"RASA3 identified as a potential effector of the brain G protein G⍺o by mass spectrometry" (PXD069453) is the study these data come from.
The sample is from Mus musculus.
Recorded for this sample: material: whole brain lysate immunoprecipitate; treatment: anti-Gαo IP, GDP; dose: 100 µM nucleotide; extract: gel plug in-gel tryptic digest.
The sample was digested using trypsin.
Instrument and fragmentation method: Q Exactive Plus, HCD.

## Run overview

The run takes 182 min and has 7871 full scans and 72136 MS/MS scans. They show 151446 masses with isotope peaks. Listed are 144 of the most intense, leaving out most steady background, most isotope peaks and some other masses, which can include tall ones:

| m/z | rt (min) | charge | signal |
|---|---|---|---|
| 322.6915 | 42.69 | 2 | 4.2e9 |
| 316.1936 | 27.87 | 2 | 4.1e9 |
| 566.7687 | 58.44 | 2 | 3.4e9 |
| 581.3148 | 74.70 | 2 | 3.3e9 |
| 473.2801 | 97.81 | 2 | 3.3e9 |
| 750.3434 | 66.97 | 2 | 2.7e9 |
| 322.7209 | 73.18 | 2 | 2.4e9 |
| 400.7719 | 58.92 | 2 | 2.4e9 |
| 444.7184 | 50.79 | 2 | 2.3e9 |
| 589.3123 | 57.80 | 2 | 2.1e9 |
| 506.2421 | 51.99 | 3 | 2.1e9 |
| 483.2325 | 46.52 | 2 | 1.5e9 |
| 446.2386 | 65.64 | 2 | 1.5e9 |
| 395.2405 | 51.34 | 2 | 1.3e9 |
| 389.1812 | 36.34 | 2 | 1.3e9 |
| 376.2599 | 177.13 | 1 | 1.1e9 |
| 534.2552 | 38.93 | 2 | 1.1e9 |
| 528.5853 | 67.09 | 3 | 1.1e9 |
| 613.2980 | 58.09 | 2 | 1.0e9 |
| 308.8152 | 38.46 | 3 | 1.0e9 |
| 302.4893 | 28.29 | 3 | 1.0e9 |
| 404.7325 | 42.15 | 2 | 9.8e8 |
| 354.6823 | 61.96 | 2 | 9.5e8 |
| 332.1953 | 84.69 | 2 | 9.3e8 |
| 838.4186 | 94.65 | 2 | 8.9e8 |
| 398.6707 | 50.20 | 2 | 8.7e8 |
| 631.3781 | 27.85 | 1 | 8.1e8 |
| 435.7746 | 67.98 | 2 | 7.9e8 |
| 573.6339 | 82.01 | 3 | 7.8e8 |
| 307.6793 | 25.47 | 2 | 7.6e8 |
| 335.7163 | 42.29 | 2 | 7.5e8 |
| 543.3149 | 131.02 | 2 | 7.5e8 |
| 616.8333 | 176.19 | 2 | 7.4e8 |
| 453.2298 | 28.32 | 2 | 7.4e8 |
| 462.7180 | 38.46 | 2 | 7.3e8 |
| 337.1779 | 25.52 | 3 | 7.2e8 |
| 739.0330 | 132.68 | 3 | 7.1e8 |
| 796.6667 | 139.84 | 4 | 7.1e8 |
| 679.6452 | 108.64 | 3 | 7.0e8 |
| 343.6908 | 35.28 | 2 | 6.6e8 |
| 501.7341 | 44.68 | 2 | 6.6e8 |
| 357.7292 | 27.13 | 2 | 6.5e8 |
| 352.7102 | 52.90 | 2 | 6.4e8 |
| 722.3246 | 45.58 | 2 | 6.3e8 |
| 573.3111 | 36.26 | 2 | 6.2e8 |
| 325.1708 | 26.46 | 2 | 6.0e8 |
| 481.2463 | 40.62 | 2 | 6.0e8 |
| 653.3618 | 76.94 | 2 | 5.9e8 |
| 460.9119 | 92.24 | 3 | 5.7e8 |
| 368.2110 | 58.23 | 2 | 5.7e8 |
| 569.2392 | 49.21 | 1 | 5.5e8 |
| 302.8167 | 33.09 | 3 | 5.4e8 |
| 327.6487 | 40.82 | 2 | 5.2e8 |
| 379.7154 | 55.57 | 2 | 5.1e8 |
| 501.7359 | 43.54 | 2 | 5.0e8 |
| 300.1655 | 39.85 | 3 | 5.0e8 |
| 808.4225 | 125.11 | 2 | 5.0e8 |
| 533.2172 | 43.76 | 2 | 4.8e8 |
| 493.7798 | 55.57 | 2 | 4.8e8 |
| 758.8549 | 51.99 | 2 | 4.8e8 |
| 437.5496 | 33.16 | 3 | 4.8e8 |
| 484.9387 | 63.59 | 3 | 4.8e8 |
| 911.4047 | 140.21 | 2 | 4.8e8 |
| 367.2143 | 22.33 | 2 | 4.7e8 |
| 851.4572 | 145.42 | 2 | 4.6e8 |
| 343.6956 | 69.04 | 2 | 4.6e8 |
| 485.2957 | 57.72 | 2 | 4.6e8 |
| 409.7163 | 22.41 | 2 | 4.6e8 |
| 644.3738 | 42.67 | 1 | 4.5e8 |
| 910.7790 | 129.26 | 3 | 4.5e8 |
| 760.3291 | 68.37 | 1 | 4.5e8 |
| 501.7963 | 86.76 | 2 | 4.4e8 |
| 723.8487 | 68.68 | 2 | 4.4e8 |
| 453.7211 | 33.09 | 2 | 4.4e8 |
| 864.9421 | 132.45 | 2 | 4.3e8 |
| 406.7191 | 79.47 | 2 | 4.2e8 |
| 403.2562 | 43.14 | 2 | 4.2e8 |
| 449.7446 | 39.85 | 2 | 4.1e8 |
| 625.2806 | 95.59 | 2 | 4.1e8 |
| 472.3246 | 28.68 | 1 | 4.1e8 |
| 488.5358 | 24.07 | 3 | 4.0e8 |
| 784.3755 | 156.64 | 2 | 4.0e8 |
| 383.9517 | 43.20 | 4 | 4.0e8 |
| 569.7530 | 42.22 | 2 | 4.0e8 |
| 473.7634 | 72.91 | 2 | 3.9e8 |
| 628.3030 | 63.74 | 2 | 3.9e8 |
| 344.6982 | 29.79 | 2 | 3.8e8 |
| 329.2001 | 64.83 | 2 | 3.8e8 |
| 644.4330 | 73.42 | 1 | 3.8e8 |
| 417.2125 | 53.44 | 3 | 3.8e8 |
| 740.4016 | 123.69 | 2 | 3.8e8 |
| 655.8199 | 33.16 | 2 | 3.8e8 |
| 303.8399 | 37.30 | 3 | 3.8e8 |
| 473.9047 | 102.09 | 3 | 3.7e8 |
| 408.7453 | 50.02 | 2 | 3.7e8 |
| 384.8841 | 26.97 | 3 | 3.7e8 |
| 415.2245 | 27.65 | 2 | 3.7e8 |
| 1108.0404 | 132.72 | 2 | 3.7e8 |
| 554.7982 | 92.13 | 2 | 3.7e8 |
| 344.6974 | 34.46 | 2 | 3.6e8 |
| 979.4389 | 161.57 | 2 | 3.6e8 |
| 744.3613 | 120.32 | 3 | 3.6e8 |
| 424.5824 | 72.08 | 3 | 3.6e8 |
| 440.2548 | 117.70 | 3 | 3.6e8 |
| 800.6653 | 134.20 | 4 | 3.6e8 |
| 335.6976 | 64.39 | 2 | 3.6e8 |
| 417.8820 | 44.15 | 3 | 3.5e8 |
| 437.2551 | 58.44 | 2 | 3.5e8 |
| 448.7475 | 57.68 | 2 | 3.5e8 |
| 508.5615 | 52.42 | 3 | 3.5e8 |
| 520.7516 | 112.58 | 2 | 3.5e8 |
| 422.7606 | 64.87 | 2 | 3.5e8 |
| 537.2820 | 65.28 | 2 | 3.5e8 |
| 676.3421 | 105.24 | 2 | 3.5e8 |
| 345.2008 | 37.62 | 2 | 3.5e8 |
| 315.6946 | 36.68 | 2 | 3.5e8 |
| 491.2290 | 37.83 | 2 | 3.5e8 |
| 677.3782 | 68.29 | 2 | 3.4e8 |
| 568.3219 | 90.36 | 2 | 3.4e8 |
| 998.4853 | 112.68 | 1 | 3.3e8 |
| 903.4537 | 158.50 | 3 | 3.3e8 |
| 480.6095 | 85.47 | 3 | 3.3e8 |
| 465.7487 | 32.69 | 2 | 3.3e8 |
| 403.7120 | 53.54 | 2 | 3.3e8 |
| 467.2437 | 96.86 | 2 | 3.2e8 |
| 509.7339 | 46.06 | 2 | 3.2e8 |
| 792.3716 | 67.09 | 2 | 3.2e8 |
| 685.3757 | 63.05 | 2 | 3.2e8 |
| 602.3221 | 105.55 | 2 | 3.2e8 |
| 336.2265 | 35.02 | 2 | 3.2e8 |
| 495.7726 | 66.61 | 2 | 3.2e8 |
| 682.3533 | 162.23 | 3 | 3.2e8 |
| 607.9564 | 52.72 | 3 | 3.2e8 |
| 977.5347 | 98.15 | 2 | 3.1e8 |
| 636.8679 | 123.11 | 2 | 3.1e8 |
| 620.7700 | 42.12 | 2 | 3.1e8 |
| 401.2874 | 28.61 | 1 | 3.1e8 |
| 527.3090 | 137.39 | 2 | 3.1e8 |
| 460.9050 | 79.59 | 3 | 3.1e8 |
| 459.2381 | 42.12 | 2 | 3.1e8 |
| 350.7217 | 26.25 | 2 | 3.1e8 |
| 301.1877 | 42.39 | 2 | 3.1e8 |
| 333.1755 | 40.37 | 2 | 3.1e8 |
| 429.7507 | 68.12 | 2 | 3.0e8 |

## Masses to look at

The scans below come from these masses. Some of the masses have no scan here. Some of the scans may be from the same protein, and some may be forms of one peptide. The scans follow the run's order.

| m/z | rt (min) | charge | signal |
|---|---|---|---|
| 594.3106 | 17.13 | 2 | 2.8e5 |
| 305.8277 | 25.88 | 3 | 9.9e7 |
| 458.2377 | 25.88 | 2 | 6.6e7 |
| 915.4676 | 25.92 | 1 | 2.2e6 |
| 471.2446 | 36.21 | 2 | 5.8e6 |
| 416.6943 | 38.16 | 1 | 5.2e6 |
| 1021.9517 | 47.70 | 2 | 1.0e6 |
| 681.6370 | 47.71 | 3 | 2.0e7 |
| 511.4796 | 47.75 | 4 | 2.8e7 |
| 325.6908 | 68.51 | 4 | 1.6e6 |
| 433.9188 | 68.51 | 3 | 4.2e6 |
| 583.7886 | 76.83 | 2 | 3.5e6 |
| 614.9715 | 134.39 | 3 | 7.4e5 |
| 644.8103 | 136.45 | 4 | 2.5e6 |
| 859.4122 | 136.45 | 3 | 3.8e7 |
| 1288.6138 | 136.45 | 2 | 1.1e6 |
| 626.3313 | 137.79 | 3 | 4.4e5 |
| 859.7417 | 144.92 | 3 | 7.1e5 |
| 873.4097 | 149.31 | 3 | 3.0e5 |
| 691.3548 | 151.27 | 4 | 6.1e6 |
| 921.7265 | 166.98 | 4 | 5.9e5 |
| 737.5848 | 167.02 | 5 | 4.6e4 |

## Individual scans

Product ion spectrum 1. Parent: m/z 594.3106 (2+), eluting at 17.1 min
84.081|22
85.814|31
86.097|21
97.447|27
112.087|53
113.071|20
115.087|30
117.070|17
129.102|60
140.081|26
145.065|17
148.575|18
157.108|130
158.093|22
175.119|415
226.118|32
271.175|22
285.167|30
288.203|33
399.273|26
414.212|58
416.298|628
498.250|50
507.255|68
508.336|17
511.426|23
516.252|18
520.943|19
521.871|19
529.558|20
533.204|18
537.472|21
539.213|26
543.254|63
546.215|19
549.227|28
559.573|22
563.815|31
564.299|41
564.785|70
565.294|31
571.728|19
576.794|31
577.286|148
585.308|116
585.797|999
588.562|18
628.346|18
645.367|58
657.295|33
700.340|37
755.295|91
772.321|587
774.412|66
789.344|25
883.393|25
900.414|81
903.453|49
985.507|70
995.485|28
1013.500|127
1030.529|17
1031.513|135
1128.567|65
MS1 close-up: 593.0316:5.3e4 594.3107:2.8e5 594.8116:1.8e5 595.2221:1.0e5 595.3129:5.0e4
Putative peptide: RQEENDKLR (99%)
From: Spectrin alpha chain, non-erythrocytic 1 (Sptan1, P16546)
Peaks accounted for:
84.081|22 "imm K-NH3"
85.814|31 "?"
86.097|21 "imm L/I"
97.447|27 "?"
112.087|53 "imm R-NH3"
113.071|20 "?"
115.087|30 "?"
117.070|17 "?"
129.102|60 "?"
140.081|26 "?"
145.065|17 "?"
148.575|18 "?"
157.108|130 "y(1)-H2O"
158.093|22 "y(1)-NH3"
175.119|415 "y(1)"
226.118|32 "?"
271.175|22 "y(2)-NH3"
285.167|30 "b(2)"
288.203|33 "y(2)"
399.273|26 "y(3)-NH3"
414.212|58 "b(3)"
416.298|628 "y(3)"
498.250|50 "b(8)-H2O^2"
507.255|68 "b(8)^2"
508.336|17 "?"
511.426|23 "?"
516.252|18 "?"
520.943|19 "?"
521.871|19 "?"
529.558|20 "?"
533.204|18 "?"
537.472|21 "?"
539.213|26 "?"
543.254|63 "b(4)"
546.215|19 "?"
549.227|28 "?"
559.573|22 "?"
563.815|31 "?"
564.299|41 "?"
564.785|70 "?"
565.294|31 "?"
571.728|19 "?"
576.794|31 "?"
577.286|148 "?"
585.308|116 "p-H2O^2"
585.797|999 "p-NH3^2"
588.562|18 "?"
628.346|18 "y(5)-NH3"
645.367|58 "y(5)"
657.295|33 "b(5)"
700.340|37 "?"
755.295|91 "b(6)-NH3"
772.321|587 "b(6)"
774.412|66 "y(6)"
789.344|25 "?"
883.393|25 "b(7)-NH3"
900.414|81 "b(7)"
903.453|49 "y(7)"
985.507|70 "a(8)"
995.485|28 "b(8)-H2O"
1013.500|127 "b(8)"
1030.529|17 "?"
1031.513|135 "y(8)"
1128.567|65 "?"

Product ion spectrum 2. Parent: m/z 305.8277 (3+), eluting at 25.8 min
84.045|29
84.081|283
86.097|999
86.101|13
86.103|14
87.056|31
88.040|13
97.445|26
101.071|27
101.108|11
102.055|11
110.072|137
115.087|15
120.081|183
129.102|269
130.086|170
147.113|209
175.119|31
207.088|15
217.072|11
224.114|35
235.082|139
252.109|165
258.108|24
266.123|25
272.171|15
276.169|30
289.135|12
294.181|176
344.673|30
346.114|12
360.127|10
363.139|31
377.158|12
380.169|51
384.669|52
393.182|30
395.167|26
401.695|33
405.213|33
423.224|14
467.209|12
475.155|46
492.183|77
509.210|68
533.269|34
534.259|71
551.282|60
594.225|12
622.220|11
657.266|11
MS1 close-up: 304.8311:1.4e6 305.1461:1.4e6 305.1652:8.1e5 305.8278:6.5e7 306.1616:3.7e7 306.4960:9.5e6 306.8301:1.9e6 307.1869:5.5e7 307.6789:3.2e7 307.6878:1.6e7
Putative peptide: LNHQEFK (99%)
From: Spectrin alpha chain, non-erythrocytic 1 (Sptan1, P16546)
Peaks accounted for:
84.045|29 "imm E-H2O"
84.081|283 "imm K-NH3"
86.097|999 "imm L/I"
86.101|13 "?"
86.103|14 "?"
87.056|31 "imm N"
88.040|13 "?"
97.445|26 "?"
101.071|27 "imm Q"
101.108|11 "imm K"
102.055|11 "imm E"
110.072|137 "imm H"
115.087|15 "?"
120.081|183 "imm F"
129.102|269 "y(1)-H2O"
130.086|170 "y(1)-NH3"
147.113|209 "y(1)"
175.119|31 "?"
207.088|15 "?"
217.072|11 "?"
224.114|35 "int(NH-CO)"
235.082|139 "?"
252.109|165 "int(NH)"
258.108|24 "int(QE)"
266.123|25 "int(HQ)"
272.171|15 "?"
276.169|30 "y(2)-H2O"
289.135|12 "?"
294.181|176 "y(2)"
344.673|30 "y(5)^2"
346.114|12 "?"
360.127|10 "?"
363.139|31 "?"
377.158|12 "int(HQE-H2O)"
380.169|51 "int(NHQ)"
384.669|52 "?"
393.182|30 "y(6)-NH3^2"
395.167|26 "int(HQE)"
401.695|33 "y(6)^2"
405.213|33 "y(3)-H2O"
423.224|14 "y(3)"
467.209|12 "?"
475.155|46 "?"
492.183|77 "?"
509.210|68 "int(NHQE)"
533.269|34 "y(4)-H2O"
534.259|71 "y(4)-NH3"
551.282|60 "y(4)"
594.225|12 "?"
622.220|11 "?"
657.266|11 "?"

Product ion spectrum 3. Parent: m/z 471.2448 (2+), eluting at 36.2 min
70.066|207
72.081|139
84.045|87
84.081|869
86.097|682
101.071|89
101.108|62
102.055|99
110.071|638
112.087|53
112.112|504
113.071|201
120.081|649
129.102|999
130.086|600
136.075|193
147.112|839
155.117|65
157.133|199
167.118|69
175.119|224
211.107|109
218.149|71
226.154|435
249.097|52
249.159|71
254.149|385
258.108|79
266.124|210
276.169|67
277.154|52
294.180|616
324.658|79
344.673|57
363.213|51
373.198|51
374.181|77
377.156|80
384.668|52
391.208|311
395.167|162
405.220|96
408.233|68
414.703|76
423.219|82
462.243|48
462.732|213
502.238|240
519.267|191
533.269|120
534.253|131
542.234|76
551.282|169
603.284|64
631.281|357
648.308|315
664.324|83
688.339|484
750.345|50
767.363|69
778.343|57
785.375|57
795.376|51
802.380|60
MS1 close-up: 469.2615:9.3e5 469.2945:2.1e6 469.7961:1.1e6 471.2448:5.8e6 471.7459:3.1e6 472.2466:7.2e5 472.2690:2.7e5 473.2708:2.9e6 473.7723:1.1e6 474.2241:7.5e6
Compared with scan 2, the neutral mass is about 26.01 Da heavier. The peaks in common include that scan's y(1), y(2), y(3), y(4) and y(5)^2.
Putative peptide: [+26.0157]-LNHQEFK (85%)
From: Spectrin alpha chain, non-erythrocytic 1 (Sptan1, P16546)
Peaks accounted for:
70.066|207 "?"
72.081|139 "?"
84.045|87 "imm E-H2O"
84.081|869 "imm K-NH3"
86.097|682 "imm L/I"
101.071|89 "imm Q"
101.108|62 "imm K"
102.055|99 "imm E"
110.071|638 "imm H"
112.087|53 "?"
112.112|504 "a(1)"
113.071|201 "?"
120.081|649 "imm F"
129.102|999 "y(1)-H2O"
130.086|600 "y(1)-NH3"
136.075|193 "?"
147.112|839 "y(1)"
155.117|65 "?"
157.133|199 "?"
167.118|69 "?"
175.119|224 "?"
211.107|109 "?"
218.149|71 "?"
226.154|435 "a(2)"
249.097|52 "?"
249.159|71 "?"
254.149|385 "b(2)"
258.108|79 "int(QE)"
266.124|210 "int(HQ)"
276.169|67 "y(2)-H2O"
277.154|52 "y(2)-NH3"
294.180|616 "y(2)"
324.658|79 "b(5)^2"
344.673|57 "y(5)^2"
363.213|51 "a(3)"
373.198|51 "b(3)-H2O"
374.181|77 "b(3)-NH3"
377.156|80 "int(HQE-H2O)"
384.668|52 "?"
391.208|311 "b(3)"
395.167|162 "int(HQE)"
405.220|96 "?"
408.233|68 "?"
414.703|76 "?"
423.219|82 "y(3)"
462.243|48 "p-H2O^2"
462.732|213 "p-NH3^2"
502.238|240 "b(4)-NH3"
519.267|191 "b(4)"
533.269|120 "y(4)-H2O"
534.253|131 "y(4)-NH3"
542.234|76 "int(HQEF)"
551.282|169 "y(4)"
603.284|64 "?"
631.281|357 "b(5)-NH3"
648.308|315 "b(5)"
664.324|83 "?"
688.339|484 "y(5)"
750.345|50 "?"
767.363|69 "?"
778.343|57 "b(6)-NH3"
785.375|57 "?"
795.376|51 "b(6)"
802.380|60 "y(6)"

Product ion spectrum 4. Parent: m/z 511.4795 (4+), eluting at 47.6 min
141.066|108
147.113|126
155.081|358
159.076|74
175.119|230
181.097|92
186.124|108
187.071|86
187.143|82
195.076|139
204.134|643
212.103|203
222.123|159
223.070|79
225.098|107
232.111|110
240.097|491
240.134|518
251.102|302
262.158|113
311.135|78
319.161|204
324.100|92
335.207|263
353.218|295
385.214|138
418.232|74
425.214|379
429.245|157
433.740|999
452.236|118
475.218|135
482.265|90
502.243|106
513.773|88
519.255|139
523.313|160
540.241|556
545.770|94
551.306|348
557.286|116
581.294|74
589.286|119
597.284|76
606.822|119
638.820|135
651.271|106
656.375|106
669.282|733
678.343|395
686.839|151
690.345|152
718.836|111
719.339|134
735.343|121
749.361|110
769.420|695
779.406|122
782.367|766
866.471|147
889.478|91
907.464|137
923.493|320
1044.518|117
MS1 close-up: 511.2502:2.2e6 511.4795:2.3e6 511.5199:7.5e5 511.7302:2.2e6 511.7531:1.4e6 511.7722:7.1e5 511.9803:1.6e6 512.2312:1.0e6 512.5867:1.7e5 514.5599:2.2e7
Putative peptide: EQADYC[+57.0215]VSHM[+15.9949]KPYVDGK (99%)
From: Spectrin alpha chain, non-erythrocytic 1 (Sptan1, P16546)
Peaks accounted for:
141.066|108 "?"
147.113|126 "y(1)"
155.081|358 "?"
159.076|74 "?"
175.119|230 "?"
181.097|92 "?"
186.124|108 "y(2)-H2O"
187.071|86 "?"
187.143|82 "?"
195.076|139 "?"
204.134|643 "y(2)"
212.103|203 "?"
222.123|159 "?"
223.070|79 "?"
225.098|107 "?"
232.111|110 "?"
240.097|491 "b(2)-H2O"
240.134|518 "?"
251.102|302 "?"
262.158|113 "?"
311.135|78 "b(3)-H2O"
319.161|204 "y(3)"
324.100|92 "?"
335.207|263 "?"
353.218|295 "?"
385.214|138 "?"
418.232|74 "y(4)"
425.214|379 "?"
429.245|157 "?"
433.740|999 "?"
452.236|118 "?"
475.218|135 "?"
482.265|90 "?"
502.243|106 "?"
513.773|88 "y(9)-CH4SO^2"
519.255|139 "?"
523.313|160 "?"
540.241|556 "?"
545.770|94 "y(9)^2"
551.306|348 "?"
557.286|116 "y(10)-CH4SO^2"
581.294|74 "y(5)"
589.286|119 "y(10)^2"
597.284|76 "?"
606.822|119 "y(11)-CH4SO^2"
638.820|135 "y(11)^2"
651.271|106 "?"
656.375|106 "?"
669.282|733 "?"
678.343|395 "y(6)"
686.839|151 "y(12)-CH4SO^2"
690.345|152 "?"
718.836|111 "y(12)^2"
719.339|134 "y(12)^2 M+1"
735.343|121 "?"
749.361|110 "?"
769.420|695 "?"
779.406|122 "?"
782.367|766 "?"
866.471|147 "?"
889.478|91 "y(8)-CH4SO"
907.464|137 "?"
923.493|320 "?"
1044.518|117 "?"

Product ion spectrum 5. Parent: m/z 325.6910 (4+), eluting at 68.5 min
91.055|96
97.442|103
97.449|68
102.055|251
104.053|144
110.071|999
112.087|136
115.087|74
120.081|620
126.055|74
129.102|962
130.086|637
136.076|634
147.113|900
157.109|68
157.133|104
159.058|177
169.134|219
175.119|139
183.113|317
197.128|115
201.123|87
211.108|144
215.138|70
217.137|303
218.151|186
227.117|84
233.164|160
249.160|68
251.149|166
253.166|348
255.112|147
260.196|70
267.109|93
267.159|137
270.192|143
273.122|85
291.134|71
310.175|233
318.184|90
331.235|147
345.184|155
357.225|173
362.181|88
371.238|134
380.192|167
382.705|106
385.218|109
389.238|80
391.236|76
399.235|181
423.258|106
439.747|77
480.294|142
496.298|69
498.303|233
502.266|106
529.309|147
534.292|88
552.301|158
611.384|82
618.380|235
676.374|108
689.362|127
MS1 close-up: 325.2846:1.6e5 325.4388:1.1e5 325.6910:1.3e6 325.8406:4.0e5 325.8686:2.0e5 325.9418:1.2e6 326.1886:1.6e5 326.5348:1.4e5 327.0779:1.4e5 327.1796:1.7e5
Putative peptide: LREVLHELYK (99%)
From: V-type proton ATPase subunit C 1 (Atp6v1c1, Q9Z1G3)
Peaks accounted for:
91.055|96 "?"
97.442|103 "?"
97.449|68 "?"
102.055|251 "imm E"
104.053|144 "?"
110.071|999 "imm H"
112.087|136 "imm R-NH3"
115.087|74 "?"
120.081|620 "?"
126.055|74 "?"
129.102|962 "y(1)-H2O"
130.086|637 "y(1)-NH3"
136.076|634 "imm Y"
147.113|900 "y(1)"
157.109|68 "?"
157.133|104 "?"
159.058|177 "?"
169.134|219 "?"
175.119|139 "?"
183.113|317 "?"
197.128|115 "?"
201.123|87 "?"
211.108|144 "?"
215.138|70 "?"
217.137|303 "?"
218.151|186 "?"
227.117|84 "?"
233.164|160 "?"
249.160|68 "?"
251.149|166 "int(LH)"
253.166|348 "b(2)-NH3"
255.112|147 "?"
260.196|70 "?"
267.109|93 "int(HE)"
267.159|137 "?"
270.192|143 "b(2)"
273.122|85 "?"
291.134|71 "?"
310.175|233 "y(2)"
318.184|90 "?"
331.235|147 "?"
345.184|155 "y(5)^2"
357.225|173 "?"
362.181|88 "int(LHE-H2O)"
371.238|134 "a(3)"
380.192|167 "int(LHE)"
382.705|106 "?"
385.218|109 "b(9)^3"
389.238|80 "?"
391.236|76 "?"
399.235|181 "b(3)"
423.258|106 "y(3)"
439.747|77 "?"
480.294|142 "b(4)-H2O"
496.298|69 "?"
498.303|233 "b(4)"
502.266|106 "?"
529.309|147 "?"
534.292|88 "y(4)-H2O"
552.301|158 "y(4)"
611.384|82 "b(5)"
618.380|235 "?"
676.374|108 "?"
689.362|127 "y(5)"

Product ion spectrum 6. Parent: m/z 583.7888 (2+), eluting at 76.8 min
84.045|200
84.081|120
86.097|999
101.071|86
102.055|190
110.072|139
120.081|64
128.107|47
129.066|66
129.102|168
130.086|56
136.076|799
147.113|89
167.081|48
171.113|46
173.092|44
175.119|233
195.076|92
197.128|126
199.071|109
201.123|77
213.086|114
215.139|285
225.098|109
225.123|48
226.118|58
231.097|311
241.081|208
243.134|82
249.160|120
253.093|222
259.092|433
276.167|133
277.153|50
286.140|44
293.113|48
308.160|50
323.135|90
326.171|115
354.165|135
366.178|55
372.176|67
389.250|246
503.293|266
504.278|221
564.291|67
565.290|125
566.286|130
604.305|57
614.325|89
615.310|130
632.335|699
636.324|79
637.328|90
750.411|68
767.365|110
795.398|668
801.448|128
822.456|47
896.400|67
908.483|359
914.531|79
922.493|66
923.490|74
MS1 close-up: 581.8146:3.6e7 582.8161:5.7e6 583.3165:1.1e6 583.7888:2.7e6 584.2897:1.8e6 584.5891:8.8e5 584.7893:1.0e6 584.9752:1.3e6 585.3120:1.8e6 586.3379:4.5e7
Putative peptide: EELYQN[+0.9840]LTR (75%); else EELYQ[+0.9840]NLTR (25%)
From: Spectrin alpha chain, non-erythrocytic 1 (Sptan1, P16546)
Fragments explained for the leading candidate:
84.045|200 "imm E-H2O"
84.081|120 "?"
86.097|999 "imm L/I"
101.071|86 "imm Q"
102.055|190 "a(1)"
110.072|139 "?"
120.081|64 "?"
128.107|47 "?"
129.066|66 "?"
129.102|168 "?"
130.086|56 "?"
136.076|799 "imm Y"
147.113|89 "?"
167.081|48 "?"
171.113|46 "?"
173.092|44 "?"
175.119|233 "y(1)"
195.076|92 "?"
197.128|126 "int(LT-H2O)"
199.071|109 "?"
201.123|77 "?"
213.086|114 "?"
215.139|285 "int(LT)"
225.098|109 "?"
225.123|48 "int(EL-H2O)"
226.118|58 "?"
231.097|311 "a(2)"
241.081|208 "b(2)-H2O"
243.134|82 "int(EL)"
249.160|120 "int(LY-CO)"
253.093|222 "?"
259.092|433 "b(2)"
276.167|133 "y(2)"
277.153|50 "int(LY)"
286.140|44 "?"
293.113|48 "?"
308.160|50 "y(5)-NH3^2"
323.135|90 "?"
326.171|115 "?"
354.165|135 "b(3)-H2O"
366.178|55 "?"
372.176|67 "b(3)"
389.250|246 "y(3)"
503.293|266 "?"
504.278|221 "y(4)"
564.291|67 "?"
565.290|125 "?"
566.286|130 "?"
604.305|57 "?"
614.325|89 "y(5)-H2O"
615.310|130 "y(5)-NH3"
632.335|699 "y(5)"
636.324|79 "?"
637.328|90 "?"
750.411|68 "?"
767.365|110 "?"
795.398|668 "y(6)"
801.448|128 "?"
822.456|47 "?"
896.400|67 "?"
908.483|359 "y(7)"
914.531|79 "?"
922.493|66 "?"
923.490|74 "?"

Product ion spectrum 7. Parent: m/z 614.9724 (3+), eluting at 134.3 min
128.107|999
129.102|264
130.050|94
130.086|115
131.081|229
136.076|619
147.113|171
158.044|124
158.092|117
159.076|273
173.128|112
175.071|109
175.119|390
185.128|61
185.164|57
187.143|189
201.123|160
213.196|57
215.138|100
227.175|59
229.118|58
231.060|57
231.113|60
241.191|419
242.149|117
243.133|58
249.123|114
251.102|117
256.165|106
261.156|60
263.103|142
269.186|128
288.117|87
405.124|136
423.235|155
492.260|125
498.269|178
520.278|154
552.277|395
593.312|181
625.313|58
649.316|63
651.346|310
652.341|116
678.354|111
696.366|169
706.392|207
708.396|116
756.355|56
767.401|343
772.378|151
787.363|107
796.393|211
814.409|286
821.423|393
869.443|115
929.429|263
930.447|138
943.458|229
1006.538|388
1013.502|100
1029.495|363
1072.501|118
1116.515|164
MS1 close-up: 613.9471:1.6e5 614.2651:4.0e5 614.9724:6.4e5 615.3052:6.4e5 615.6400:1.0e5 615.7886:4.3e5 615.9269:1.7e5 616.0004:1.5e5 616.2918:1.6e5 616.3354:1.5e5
Putative peptide: [+42.0106]-GRELPTAFDYVEFTR (60%)
From: Spectrin alpha chain, non-erythrocytic 1 (Sptan1, P16546), if the peptide is right
Peaks accounted for:
128.107|999 "?"
129.102|264 "?"
130.050|94 "?"
130.086|115 "?"
131.081|229 "?"
136.076|619 "imm Y"
147.113|171 "?"
158.044|124 "?"
158.092|117 "y(1)-NH3"
159.076|273 "?"
173.128|112 "?"
175.071|109 "?"
175.119|390 "y(1)"
185.128|61 "?"
185.164|57 "?"
187.143|189 "?"
201.123|160 "?"
213.196|57 "?"
215.138|100 "?"
227.175|59 "?"
229.118|58 "?"
231.060|57 "?"
231.113|60 "?"
241.191|419 "?"
242.149|117 "?"
243.133|58 "?"
249.123|114 "?"
251.102|117 "?"
256.165|106 "?"
261.156|60 "?"
263.103|142 "?"
269.186|128 "?"
288.117|87 "?"
405.124|136 "?"
423.235|155 "y(3)"
492.260|125 "?"
498.269|178 "b(4)"
520.278|154 "?"
552.277|395 "y(4)"
593.312|181 "?"
625.313|58 "?"
649.316|63 "?"
651.346|310 "y(5)"
652.341|116 "?"
678.354|111 "b(6)-H2O"
696.366|169 "b(6)"
706.392|207 "?"
708.396|116 "?"
756.355|56 "?"
767.401|343 "b(7)"
772.378|151 "?"
787.363|107 "?"
796.393|211 "y(6)-H2O"
814.409|286 "y(6)"
821.423|393 "?"
869.443|115 "?"
929.429|263 "y(7)"
930.447|138 "?"
943.458|229 "?"
1006.538|388 "?"
1013.502|100 "?"
1029.495|363 "b(9)"
1072.501|118 "?"
1116.515|164 "?"

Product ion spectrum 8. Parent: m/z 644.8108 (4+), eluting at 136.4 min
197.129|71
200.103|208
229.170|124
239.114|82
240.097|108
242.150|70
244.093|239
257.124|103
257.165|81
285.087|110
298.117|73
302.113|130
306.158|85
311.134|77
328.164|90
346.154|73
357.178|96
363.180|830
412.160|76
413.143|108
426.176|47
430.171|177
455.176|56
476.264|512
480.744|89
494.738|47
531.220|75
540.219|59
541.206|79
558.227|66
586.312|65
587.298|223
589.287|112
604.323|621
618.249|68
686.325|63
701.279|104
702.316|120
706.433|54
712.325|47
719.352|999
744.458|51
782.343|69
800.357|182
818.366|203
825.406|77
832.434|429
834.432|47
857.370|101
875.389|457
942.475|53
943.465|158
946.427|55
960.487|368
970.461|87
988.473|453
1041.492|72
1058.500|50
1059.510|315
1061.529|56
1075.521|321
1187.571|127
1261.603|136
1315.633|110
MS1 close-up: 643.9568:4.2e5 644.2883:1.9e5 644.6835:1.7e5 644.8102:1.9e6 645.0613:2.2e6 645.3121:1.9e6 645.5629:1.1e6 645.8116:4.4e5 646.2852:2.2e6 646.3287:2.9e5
Putative peptide: YTEHSTVGLAQQWDQLDQLGMR (99%)
From: Spectrin alpha chain, non-erythrocytic 1 (Sptan1, P16546)
Peaks accounted for:
197.129|71 "?"
200.103|208 "int(AQ)"
229.170|124 "?"
239.114|82 "?"
240.097|108 "?"
242.150|70 "int(QL)"
244.093|239 "int(DQ)"
257.124|103 "int(QQ)"
257.165|81 "?"
285.087|110 "?"
298.117|73 "?"
302.113|130 "int(WD)"
306.158|85 "y(2)"
311.134|77 "?"
328.164|90 "int(AQQ)"
346.154|73 "y(3)-NH3"
357.178|96 "int(DQL)"
363.180|830 "y(3)"
412.160|76 "?"
413.143|108 "?"
426.176|47 "?"
430.171|177 "int(QWD)"
455.176|56 "?"
476.264|512 "y(4)"
480.744|89 "y(8)^2"
494.738|47 "b(9)^2"
531.220|75 "b(4)"
540.219|59 "?"
541.206|79 "?"
558.227|66 "int(QQWD)"
586.312|65 "?"
587.298|223 "y(5)-NH3"
589.287|112 "?"
604.323|621 "y(5)"
618.249|68 "b(5)"
686.325|63 "y(11)-H2O^2"
701.279|104 "?"
702.316|120 "y(6)-NH3"
706.433|54 "?"
712.325|47 "?"
719.352|999 "y(6)"
744.458|51 "?"
782.343|69 "?"
800.357|182 "b(7)-H2O"
818.366|203 "b(7)"
825.406|77 "?"
832.434|429 "y(7)"
834.432|47 "?"
857.370|101 "b(8)-H2O"
875.389|457 "b(8)"
942.475|53 "y(8)-H2O"
943.465|158 "y(8)-NH3"
946.427|55 "?"
960.487|368 "y(8)"
970.461|87 "b(9)-H2O"
988.473|453 "b(9)"
1041.492|72 "b(10)-H2O"
1058.500|50 "y(9)-NH3"
1059.510|315 "b(10)"
1061.529|56 "?"
1075.521|321 "y(9)"
1187.571|127 "b(11)"
1261.603|136 "y(10)"
1315.633|110 "b(12)"

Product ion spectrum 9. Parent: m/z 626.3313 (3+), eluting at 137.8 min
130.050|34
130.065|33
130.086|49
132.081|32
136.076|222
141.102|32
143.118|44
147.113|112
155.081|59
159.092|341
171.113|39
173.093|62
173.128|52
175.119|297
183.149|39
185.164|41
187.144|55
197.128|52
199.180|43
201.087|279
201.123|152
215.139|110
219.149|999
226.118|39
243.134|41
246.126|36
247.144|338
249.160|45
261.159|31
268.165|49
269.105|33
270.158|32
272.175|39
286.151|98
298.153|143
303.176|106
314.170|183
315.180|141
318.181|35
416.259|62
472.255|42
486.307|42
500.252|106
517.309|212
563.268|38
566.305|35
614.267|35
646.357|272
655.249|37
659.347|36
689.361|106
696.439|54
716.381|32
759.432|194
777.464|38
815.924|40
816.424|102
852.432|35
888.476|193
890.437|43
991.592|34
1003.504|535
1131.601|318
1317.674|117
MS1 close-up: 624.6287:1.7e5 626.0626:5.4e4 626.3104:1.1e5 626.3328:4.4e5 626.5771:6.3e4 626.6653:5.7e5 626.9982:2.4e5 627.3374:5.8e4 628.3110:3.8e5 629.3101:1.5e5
Putative peptide: FVAELWKDEIQ[+0.9840]TIQR (99%)
From: Myosin-10 (Myh10, Q5SV64)
Peaks accounted for:
130.050|34 "?"
130.065|33 "?"
130.086|49 "?"
132.081|32 "?"
136.076|222 "?"
141.102|32 "?"
143.118|44 "int(VA-CO)"
147.113|112 "?"
155.081|59 "?"
159.092|341 "imm W"
171.113|39 "int(VA)"
173.093|62 "int(AE-CO)"
173.128|52 "?"
175.119|297 "y(1)"
183.149|39 "?"
185.164|41 "?"
187.144|55 "int(TI-CO)"
197.128|52 "int(TI-H2O)"
199.180|43 "?"
201.087|279 "int(AE)"
201.123|152 "?"
215.139|110 "int(TI)"
219.149|999 "a(2)"
226.118|39 "?"
243.134|41 "int(EL)"
246.126|36 "?"
247.144|338 "b(2)"
249.160|45 "?"
261.159|31 "?"
268.165|49 "?"
269.105|33 "?"
270.158|32 "?"
272.175|39 "?"
286.151|98 "y(2)-NH3"
298.153|143 "?"
303.176|106 "y(2)"
314.170|183 "int(AEL)"
315.180|141 "int(WK)"
318.181|35 "b(3)"
416.259|62 "y(3)"
472.255|42 "?"
486.307|42 "?"
500.252|106 "int(AELW)"
517.309|212 "y(4)"
563.268|38 "?"
566.305|35 "y(9)^2"
614.267|35 "?"
646.357|272 "y(5)"
655.249|37 "?"
659.347|36 "y(10)^2"
689.361|106 "?"
696.439|54 "?"
716.381|32 "?"
759.432|194 "y(6)"
777.464|38 "?"
815.924|40 "y(13)^2"
816.424|102 "?"
852.432|35 "?"
888.476|193 "y(7)"
890.437|43 "?"
991.592|34 "?"
1003.504|535 "y(8)"
1131.601|318 "y(9)"
1317.674|117 "y(10)"

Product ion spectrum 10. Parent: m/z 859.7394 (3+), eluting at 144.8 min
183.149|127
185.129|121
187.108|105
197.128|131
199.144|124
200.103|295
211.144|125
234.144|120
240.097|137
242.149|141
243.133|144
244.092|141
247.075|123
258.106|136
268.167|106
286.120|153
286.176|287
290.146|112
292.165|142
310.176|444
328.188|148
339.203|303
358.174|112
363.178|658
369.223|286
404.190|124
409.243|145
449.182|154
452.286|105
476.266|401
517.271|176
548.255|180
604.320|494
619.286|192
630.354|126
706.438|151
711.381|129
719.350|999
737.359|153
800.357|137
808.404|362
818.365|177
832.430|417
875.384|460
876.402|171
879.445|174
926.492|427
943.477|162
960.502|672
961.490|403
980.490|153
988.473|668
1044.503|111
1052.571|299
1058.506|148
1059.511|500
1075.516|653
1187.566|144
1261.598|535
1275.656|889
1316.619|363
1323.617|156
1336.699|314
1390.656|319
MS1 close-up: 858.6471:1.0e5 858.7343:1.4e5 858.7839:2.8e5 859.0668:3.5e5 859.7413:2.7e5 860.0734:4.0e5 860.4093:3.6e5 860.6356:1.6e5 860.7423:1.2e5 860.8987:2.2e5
Against scan 8, this peptide measures about 0.98 Da heavier. The peaks in common include scan 8's y(3), y(4), y(5), y(6), y(7), y(8), y(9) and y(10). Moved by the same mass: scan 8's b(12) to 1316.619.
Putative peptide: YTEHSTVGLAQQ[+0.9840]WDQLDQLGMR (95%)
From: Spectrin alpha chain, non-erythrocytic 1 (Sptan1, P16546)
Peaks accounted for:
183.149|127 "?"
185.129|121 "int(LA)"
187.108|105 "?"
197.128|131 "?"
199.144|124 "?"
200.103|295 "int(AQ)"
211.144|125 "?"
234.144|120 "?"
240.097|137 "?"
242.149|141 "int(QL)"
243.133|144 "?"
244.092|141 "int(DQ)"
247.075|123 "?"
258.106|136 "int(QQ[+0.9840])"
268.167|106 "?"
286.120|153 "?"
286.176|287 "?"
290.146|112 "?"
292.165|142 "?"
310.176|444 "?"
328.188|148 "?"
339.203|303 "?"
358.174|112 "?"
363.178|658 "y(3)"
369.223|286 "?"
404.190|124 "?"
409.243|145 "?"
449.182|154 "?"
452.286|105 "?"
476.266|401 "y(4)"
517.271|176 "?"
548.255|180 "?"
604.320|494 "y(5)"
619.286|192 "?"
630.354|126 "?"
706.438|151 "?"
711.381|129 "?"
719.350|999 "y(6)"
737.359|153 "?"
800.357|137 "b(7)-H2O"
808.404|362 "?"
818.365|177 "b(7)"
832.430|417 "y(7)"
875.384|460 "b(8)"
876.402|171 "?"
879.445|174 "?"
926.492|427 "?"
943.477|162 "y(8)-NH3"
960.502|672 "y(8)"
961.490|403 "?"
980.490|153 "y(17)^2"
988.473|668 "b(9)"
1044.503|111 "?"
1052.571|299 "?"
1058.506|148 "y(9)-NH3"
1059.511|500 "b(10)"
1075.516|653 "y(9)"
1187.566|144 "b(11)"
1261.598|535 "y(10)"
1275.656|889 "?"
1316.619|363 "b(12)"
1323.617|156 "?"
1336.699|314 "?"
1390.656|319 "y(11)"

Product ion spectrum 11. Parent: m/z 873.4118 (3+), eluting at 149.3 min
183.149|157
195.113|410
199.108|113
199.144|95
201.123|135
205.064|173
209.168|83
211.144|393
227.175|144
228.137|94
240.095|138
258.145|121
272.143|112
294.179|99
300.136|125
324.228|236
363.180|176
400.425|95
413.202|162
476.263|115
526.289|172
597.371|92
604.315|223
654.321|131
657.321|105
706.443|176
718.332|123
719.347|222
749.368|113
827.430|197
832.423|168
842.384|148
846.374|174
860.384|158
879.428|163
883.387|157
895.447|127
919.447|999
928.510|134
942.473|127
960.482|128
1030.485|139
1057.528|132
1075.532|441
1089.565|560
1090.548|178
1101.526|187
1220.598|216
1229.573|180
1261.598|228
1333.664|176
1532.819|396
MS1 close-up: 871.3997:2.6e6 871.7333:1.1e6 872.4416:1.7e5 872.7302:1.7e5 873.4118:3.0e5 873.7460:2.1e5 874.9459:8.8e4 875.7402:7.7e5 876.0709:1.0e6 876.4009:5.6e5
Against scan 8, this peptide measures about 42.00 Da heavier. Recurring here: scan 8's y(3), y(4), y(5), y(6), y(7), y(8), y(9) and y(10). Moved by the same mass: that scan's b(7) to 860.384, b(9) to 1030.485, b(10) to 1101.526, b(11) to 1229.573.
Putative peptide: [+42.0106]-YTEHSTVGLAQQWDQLDQLGMR (55%)
From: Spectrin alpha chain, non-erythrocytic 1 (Sptan1, P16546), if the peptide is right
Peaks accounted for:
183.149|157 "?"
195.113|410 "?"
199.108|113 "?"
199.144|95 "?"
201.123|135 "?"
205.064|173 "?"
209.168|83 "?"
211.144|393 "?"
227.175|144 "?"
228.137|94 "?"
240.095|138 "?"
258.145|121 "int(TVG)"
272.143|112 "?"
294.179|99 "?"
300.136|125 "?"
324.228|236 "?"
363.180|176 "y(3)"
400.425|95 "?"
413.202|162 "?"
476.263|115 "y(4)"
526.289|172 "?"
597.371|92 "?"
604.315|223 "y(5)"
654.321|131 "?"
657.321|105 "?"
706.443|176 "?"
718.332|123 "?"
719.347|222 "y(6)"
749.368|113 "?"
827.430|197 "?"
832.423|168 "y(7)"
842.384|148 "b(7)-H2O"
846.374|174 "?"
860.384|158 "b(7)"
879.428|163 "?"
883.387|157 "?"
895.447|127 "?"
919.447|999 "?"
928.510|134 "?"
942.473|127 "y(8)-H2O"
960.482|128 "y(8)"
1030.485|139 "b(9)"
1057.528|132 "y(9)-H2O"
1075.532|441 "y(9)"
1089.565|560 "?"
1090.548|178 "?"
1101.526|187 "b(10)"
1220.598|216 "?"
1229.573|180 "b(11)"
1261.598|228 "y(10)"
1333.664|176 "?"
1532.819|396 "?"

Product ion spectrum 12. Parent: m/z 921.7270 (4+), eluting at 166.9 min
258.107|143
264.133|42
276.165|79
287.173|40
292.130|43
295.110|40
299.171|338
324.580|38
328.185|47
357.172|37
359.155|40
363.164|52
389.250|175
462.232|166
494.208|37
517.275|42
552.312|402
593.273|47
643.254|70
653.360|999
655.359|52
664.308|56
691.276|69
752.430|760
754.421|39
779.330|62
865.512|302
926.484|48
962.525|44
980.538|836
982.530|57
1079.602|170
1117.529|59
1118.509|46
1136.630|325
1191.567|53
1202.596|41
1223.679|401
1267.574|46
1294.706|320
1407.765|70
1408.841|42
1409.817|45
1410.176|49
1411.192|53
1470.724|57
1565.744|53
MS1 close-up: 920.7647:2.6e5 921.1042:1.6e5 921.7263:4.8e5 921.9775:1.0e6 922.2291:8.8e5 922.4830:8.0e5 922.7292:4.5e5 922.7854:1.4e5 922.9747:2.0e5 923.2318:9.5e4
Putative peptide: VAQYMADVLEDSKDKVQENLLASGVDLVTYITR (99%)
From: V-type proton ATPase subunit C 1 (Atp6v1c1, Q9Z1G3)
Peaks accounted for:
258.107|143 "int(QE)"
264.133|42 "int(QY-CO)"
276.165|79 "y(2)"
287.173|40 "?"
292.130|43 "int(QY)"
295.110|40 "int(YM)"
299.171|338 "b(3)"
324.580|38 "?"
328.185|47 "int(DVL)"
357.172|37 "?"
359.155|40 "int(SGVD)"
363.164|52 "int(AQY)"
389.250|175 "y(3)"
462.232|166 "b(4)"
494.208|37 "int(AQYM)"
517.275|42 "?"
552.312|402 "y(4)"
593.273|47 "b(5)"
643.254|70 "?"
653.360|999 "y(5)"
655.359|52 "?"
664.308|56 "b(6)"
691.276|69 "?"
752.430|760 "y(6)"
754.421|39 "?"
779.330|62 "b(7)"
865.512|302 "y(7)"
926.484|48 "?"
962.525|44 "y(8)-H2O"
980.538|836 "y(8)"
982.530|57 "?"
1079.602|170 "y(9)"
1117.529|59 "?"
1118.509|46 "?"
1136.630|325 "y(10)"
1191.567|53 "?"
1202.596|41 "?"
1223.679|401 "?"
1267.574|46 "?"
1294.706|320 "y(12)"
1407.765|70 "y(13)"
1408.841|42 "?"
1409.817|45 "?"
1410.176|49 "b(26)^2"
1411.192|53 "?"
1470.724|57 "?"
1565.744|53 "?"

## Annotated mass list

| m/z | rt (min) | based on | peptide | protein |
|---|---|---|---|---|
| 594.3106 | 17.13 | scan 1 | RQEENDKLR | Sptan1 |
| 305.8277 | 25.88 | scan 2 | LNHQEFK | Sptan1 |
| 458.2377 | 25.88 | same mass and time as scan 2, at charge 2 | LNHQEFK | Sptan1 |
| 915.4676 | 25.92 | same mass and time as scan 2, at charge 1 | LNHQEFK | Sptan1 |
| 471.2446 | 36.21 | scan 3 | [+26.0157]-LNHQEFK | Sptan1 |
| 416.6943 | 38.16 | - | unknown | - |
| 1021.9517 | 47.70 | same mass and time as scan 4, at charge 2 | EQADYC[+57.0215]VSHM[+15.9949]KPYVDGK | Sptan1 |
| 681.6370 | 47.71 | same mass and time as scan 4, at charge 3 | EQADYC[+57.0215]VSHM[+15.9949]KPYVDGK | Sptan1 |
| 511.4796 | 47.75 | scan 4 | EQADYC[+57.0215]VSHM[+15.9949]KPYVDGK | Sptan1 |
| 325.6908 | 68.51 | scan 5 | LREVLHELYK | Atp6v1c1 |
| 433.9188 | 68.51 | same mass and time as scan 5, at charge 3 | LREVLHELYK | Atp6v1c1 |
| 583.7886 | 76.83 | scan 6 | EELYQN[+0.9840]LTR (site uncertain) | Sptan1 |
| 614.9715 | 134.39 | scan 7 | [+42.0106]-GRELPTAFDYVEFTR (uncertain) | Sptan1, if the peptide is right |
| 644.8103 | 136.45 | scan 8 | YTEHSTVGLAQQWDQLDQLGMR | Sptan1 |
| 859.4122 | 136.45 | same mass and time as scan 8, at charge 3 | YTEHSTVGLAQQWDQLDQLGMR | Sptan1 |
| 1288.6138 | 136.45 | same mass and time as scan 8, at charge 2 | YTEHSTVGLAQQWDQLDQLGMR | Sptan1 |
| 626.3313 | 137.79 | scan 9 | FVAELWKDEIQ[+0.9840]TIQR | Myh10 |
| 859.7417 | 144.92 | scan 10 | YTEHSTVGLAQQ[+0.9840]WDQLDQLGMR | Sptan1 |
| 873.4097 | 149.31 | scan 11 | [+42.0106]-YTEHSTVGLAQQWDQLDQLGMR (uncertain) | Sptan1, if the peptide is right |
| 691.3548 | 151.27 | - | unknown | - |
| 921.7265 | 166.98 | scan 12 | VAQYMADVLEDSKDKVQENLLASGVDLVTYITR | Atp6v1c1 |
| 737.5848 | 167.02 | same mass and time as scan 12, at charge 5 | VAQYMADVLEDSKDKVQENLLASGVDLVTYITR | Atp6v1c1 |

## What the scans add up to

- Scans 1, 2, 3, 4, 6, 8 and 10: 5 peptides of Spectrin alpha chain, non-erythrocytic 1 (Sptan1, P16546). These scans cover residues 2199-2207, 2282-2303, 2343-2349 and 2427-2452 of its 2472 residues. Scans 7 and 11 may belong here too.
- Scans 5 and 12: 2 peptides of V-type proton ATPase subunit C 1 (Atp6v1c1, Q9Z1G3). These scans cover residues 72-104 and 331-340 of its 382 residues.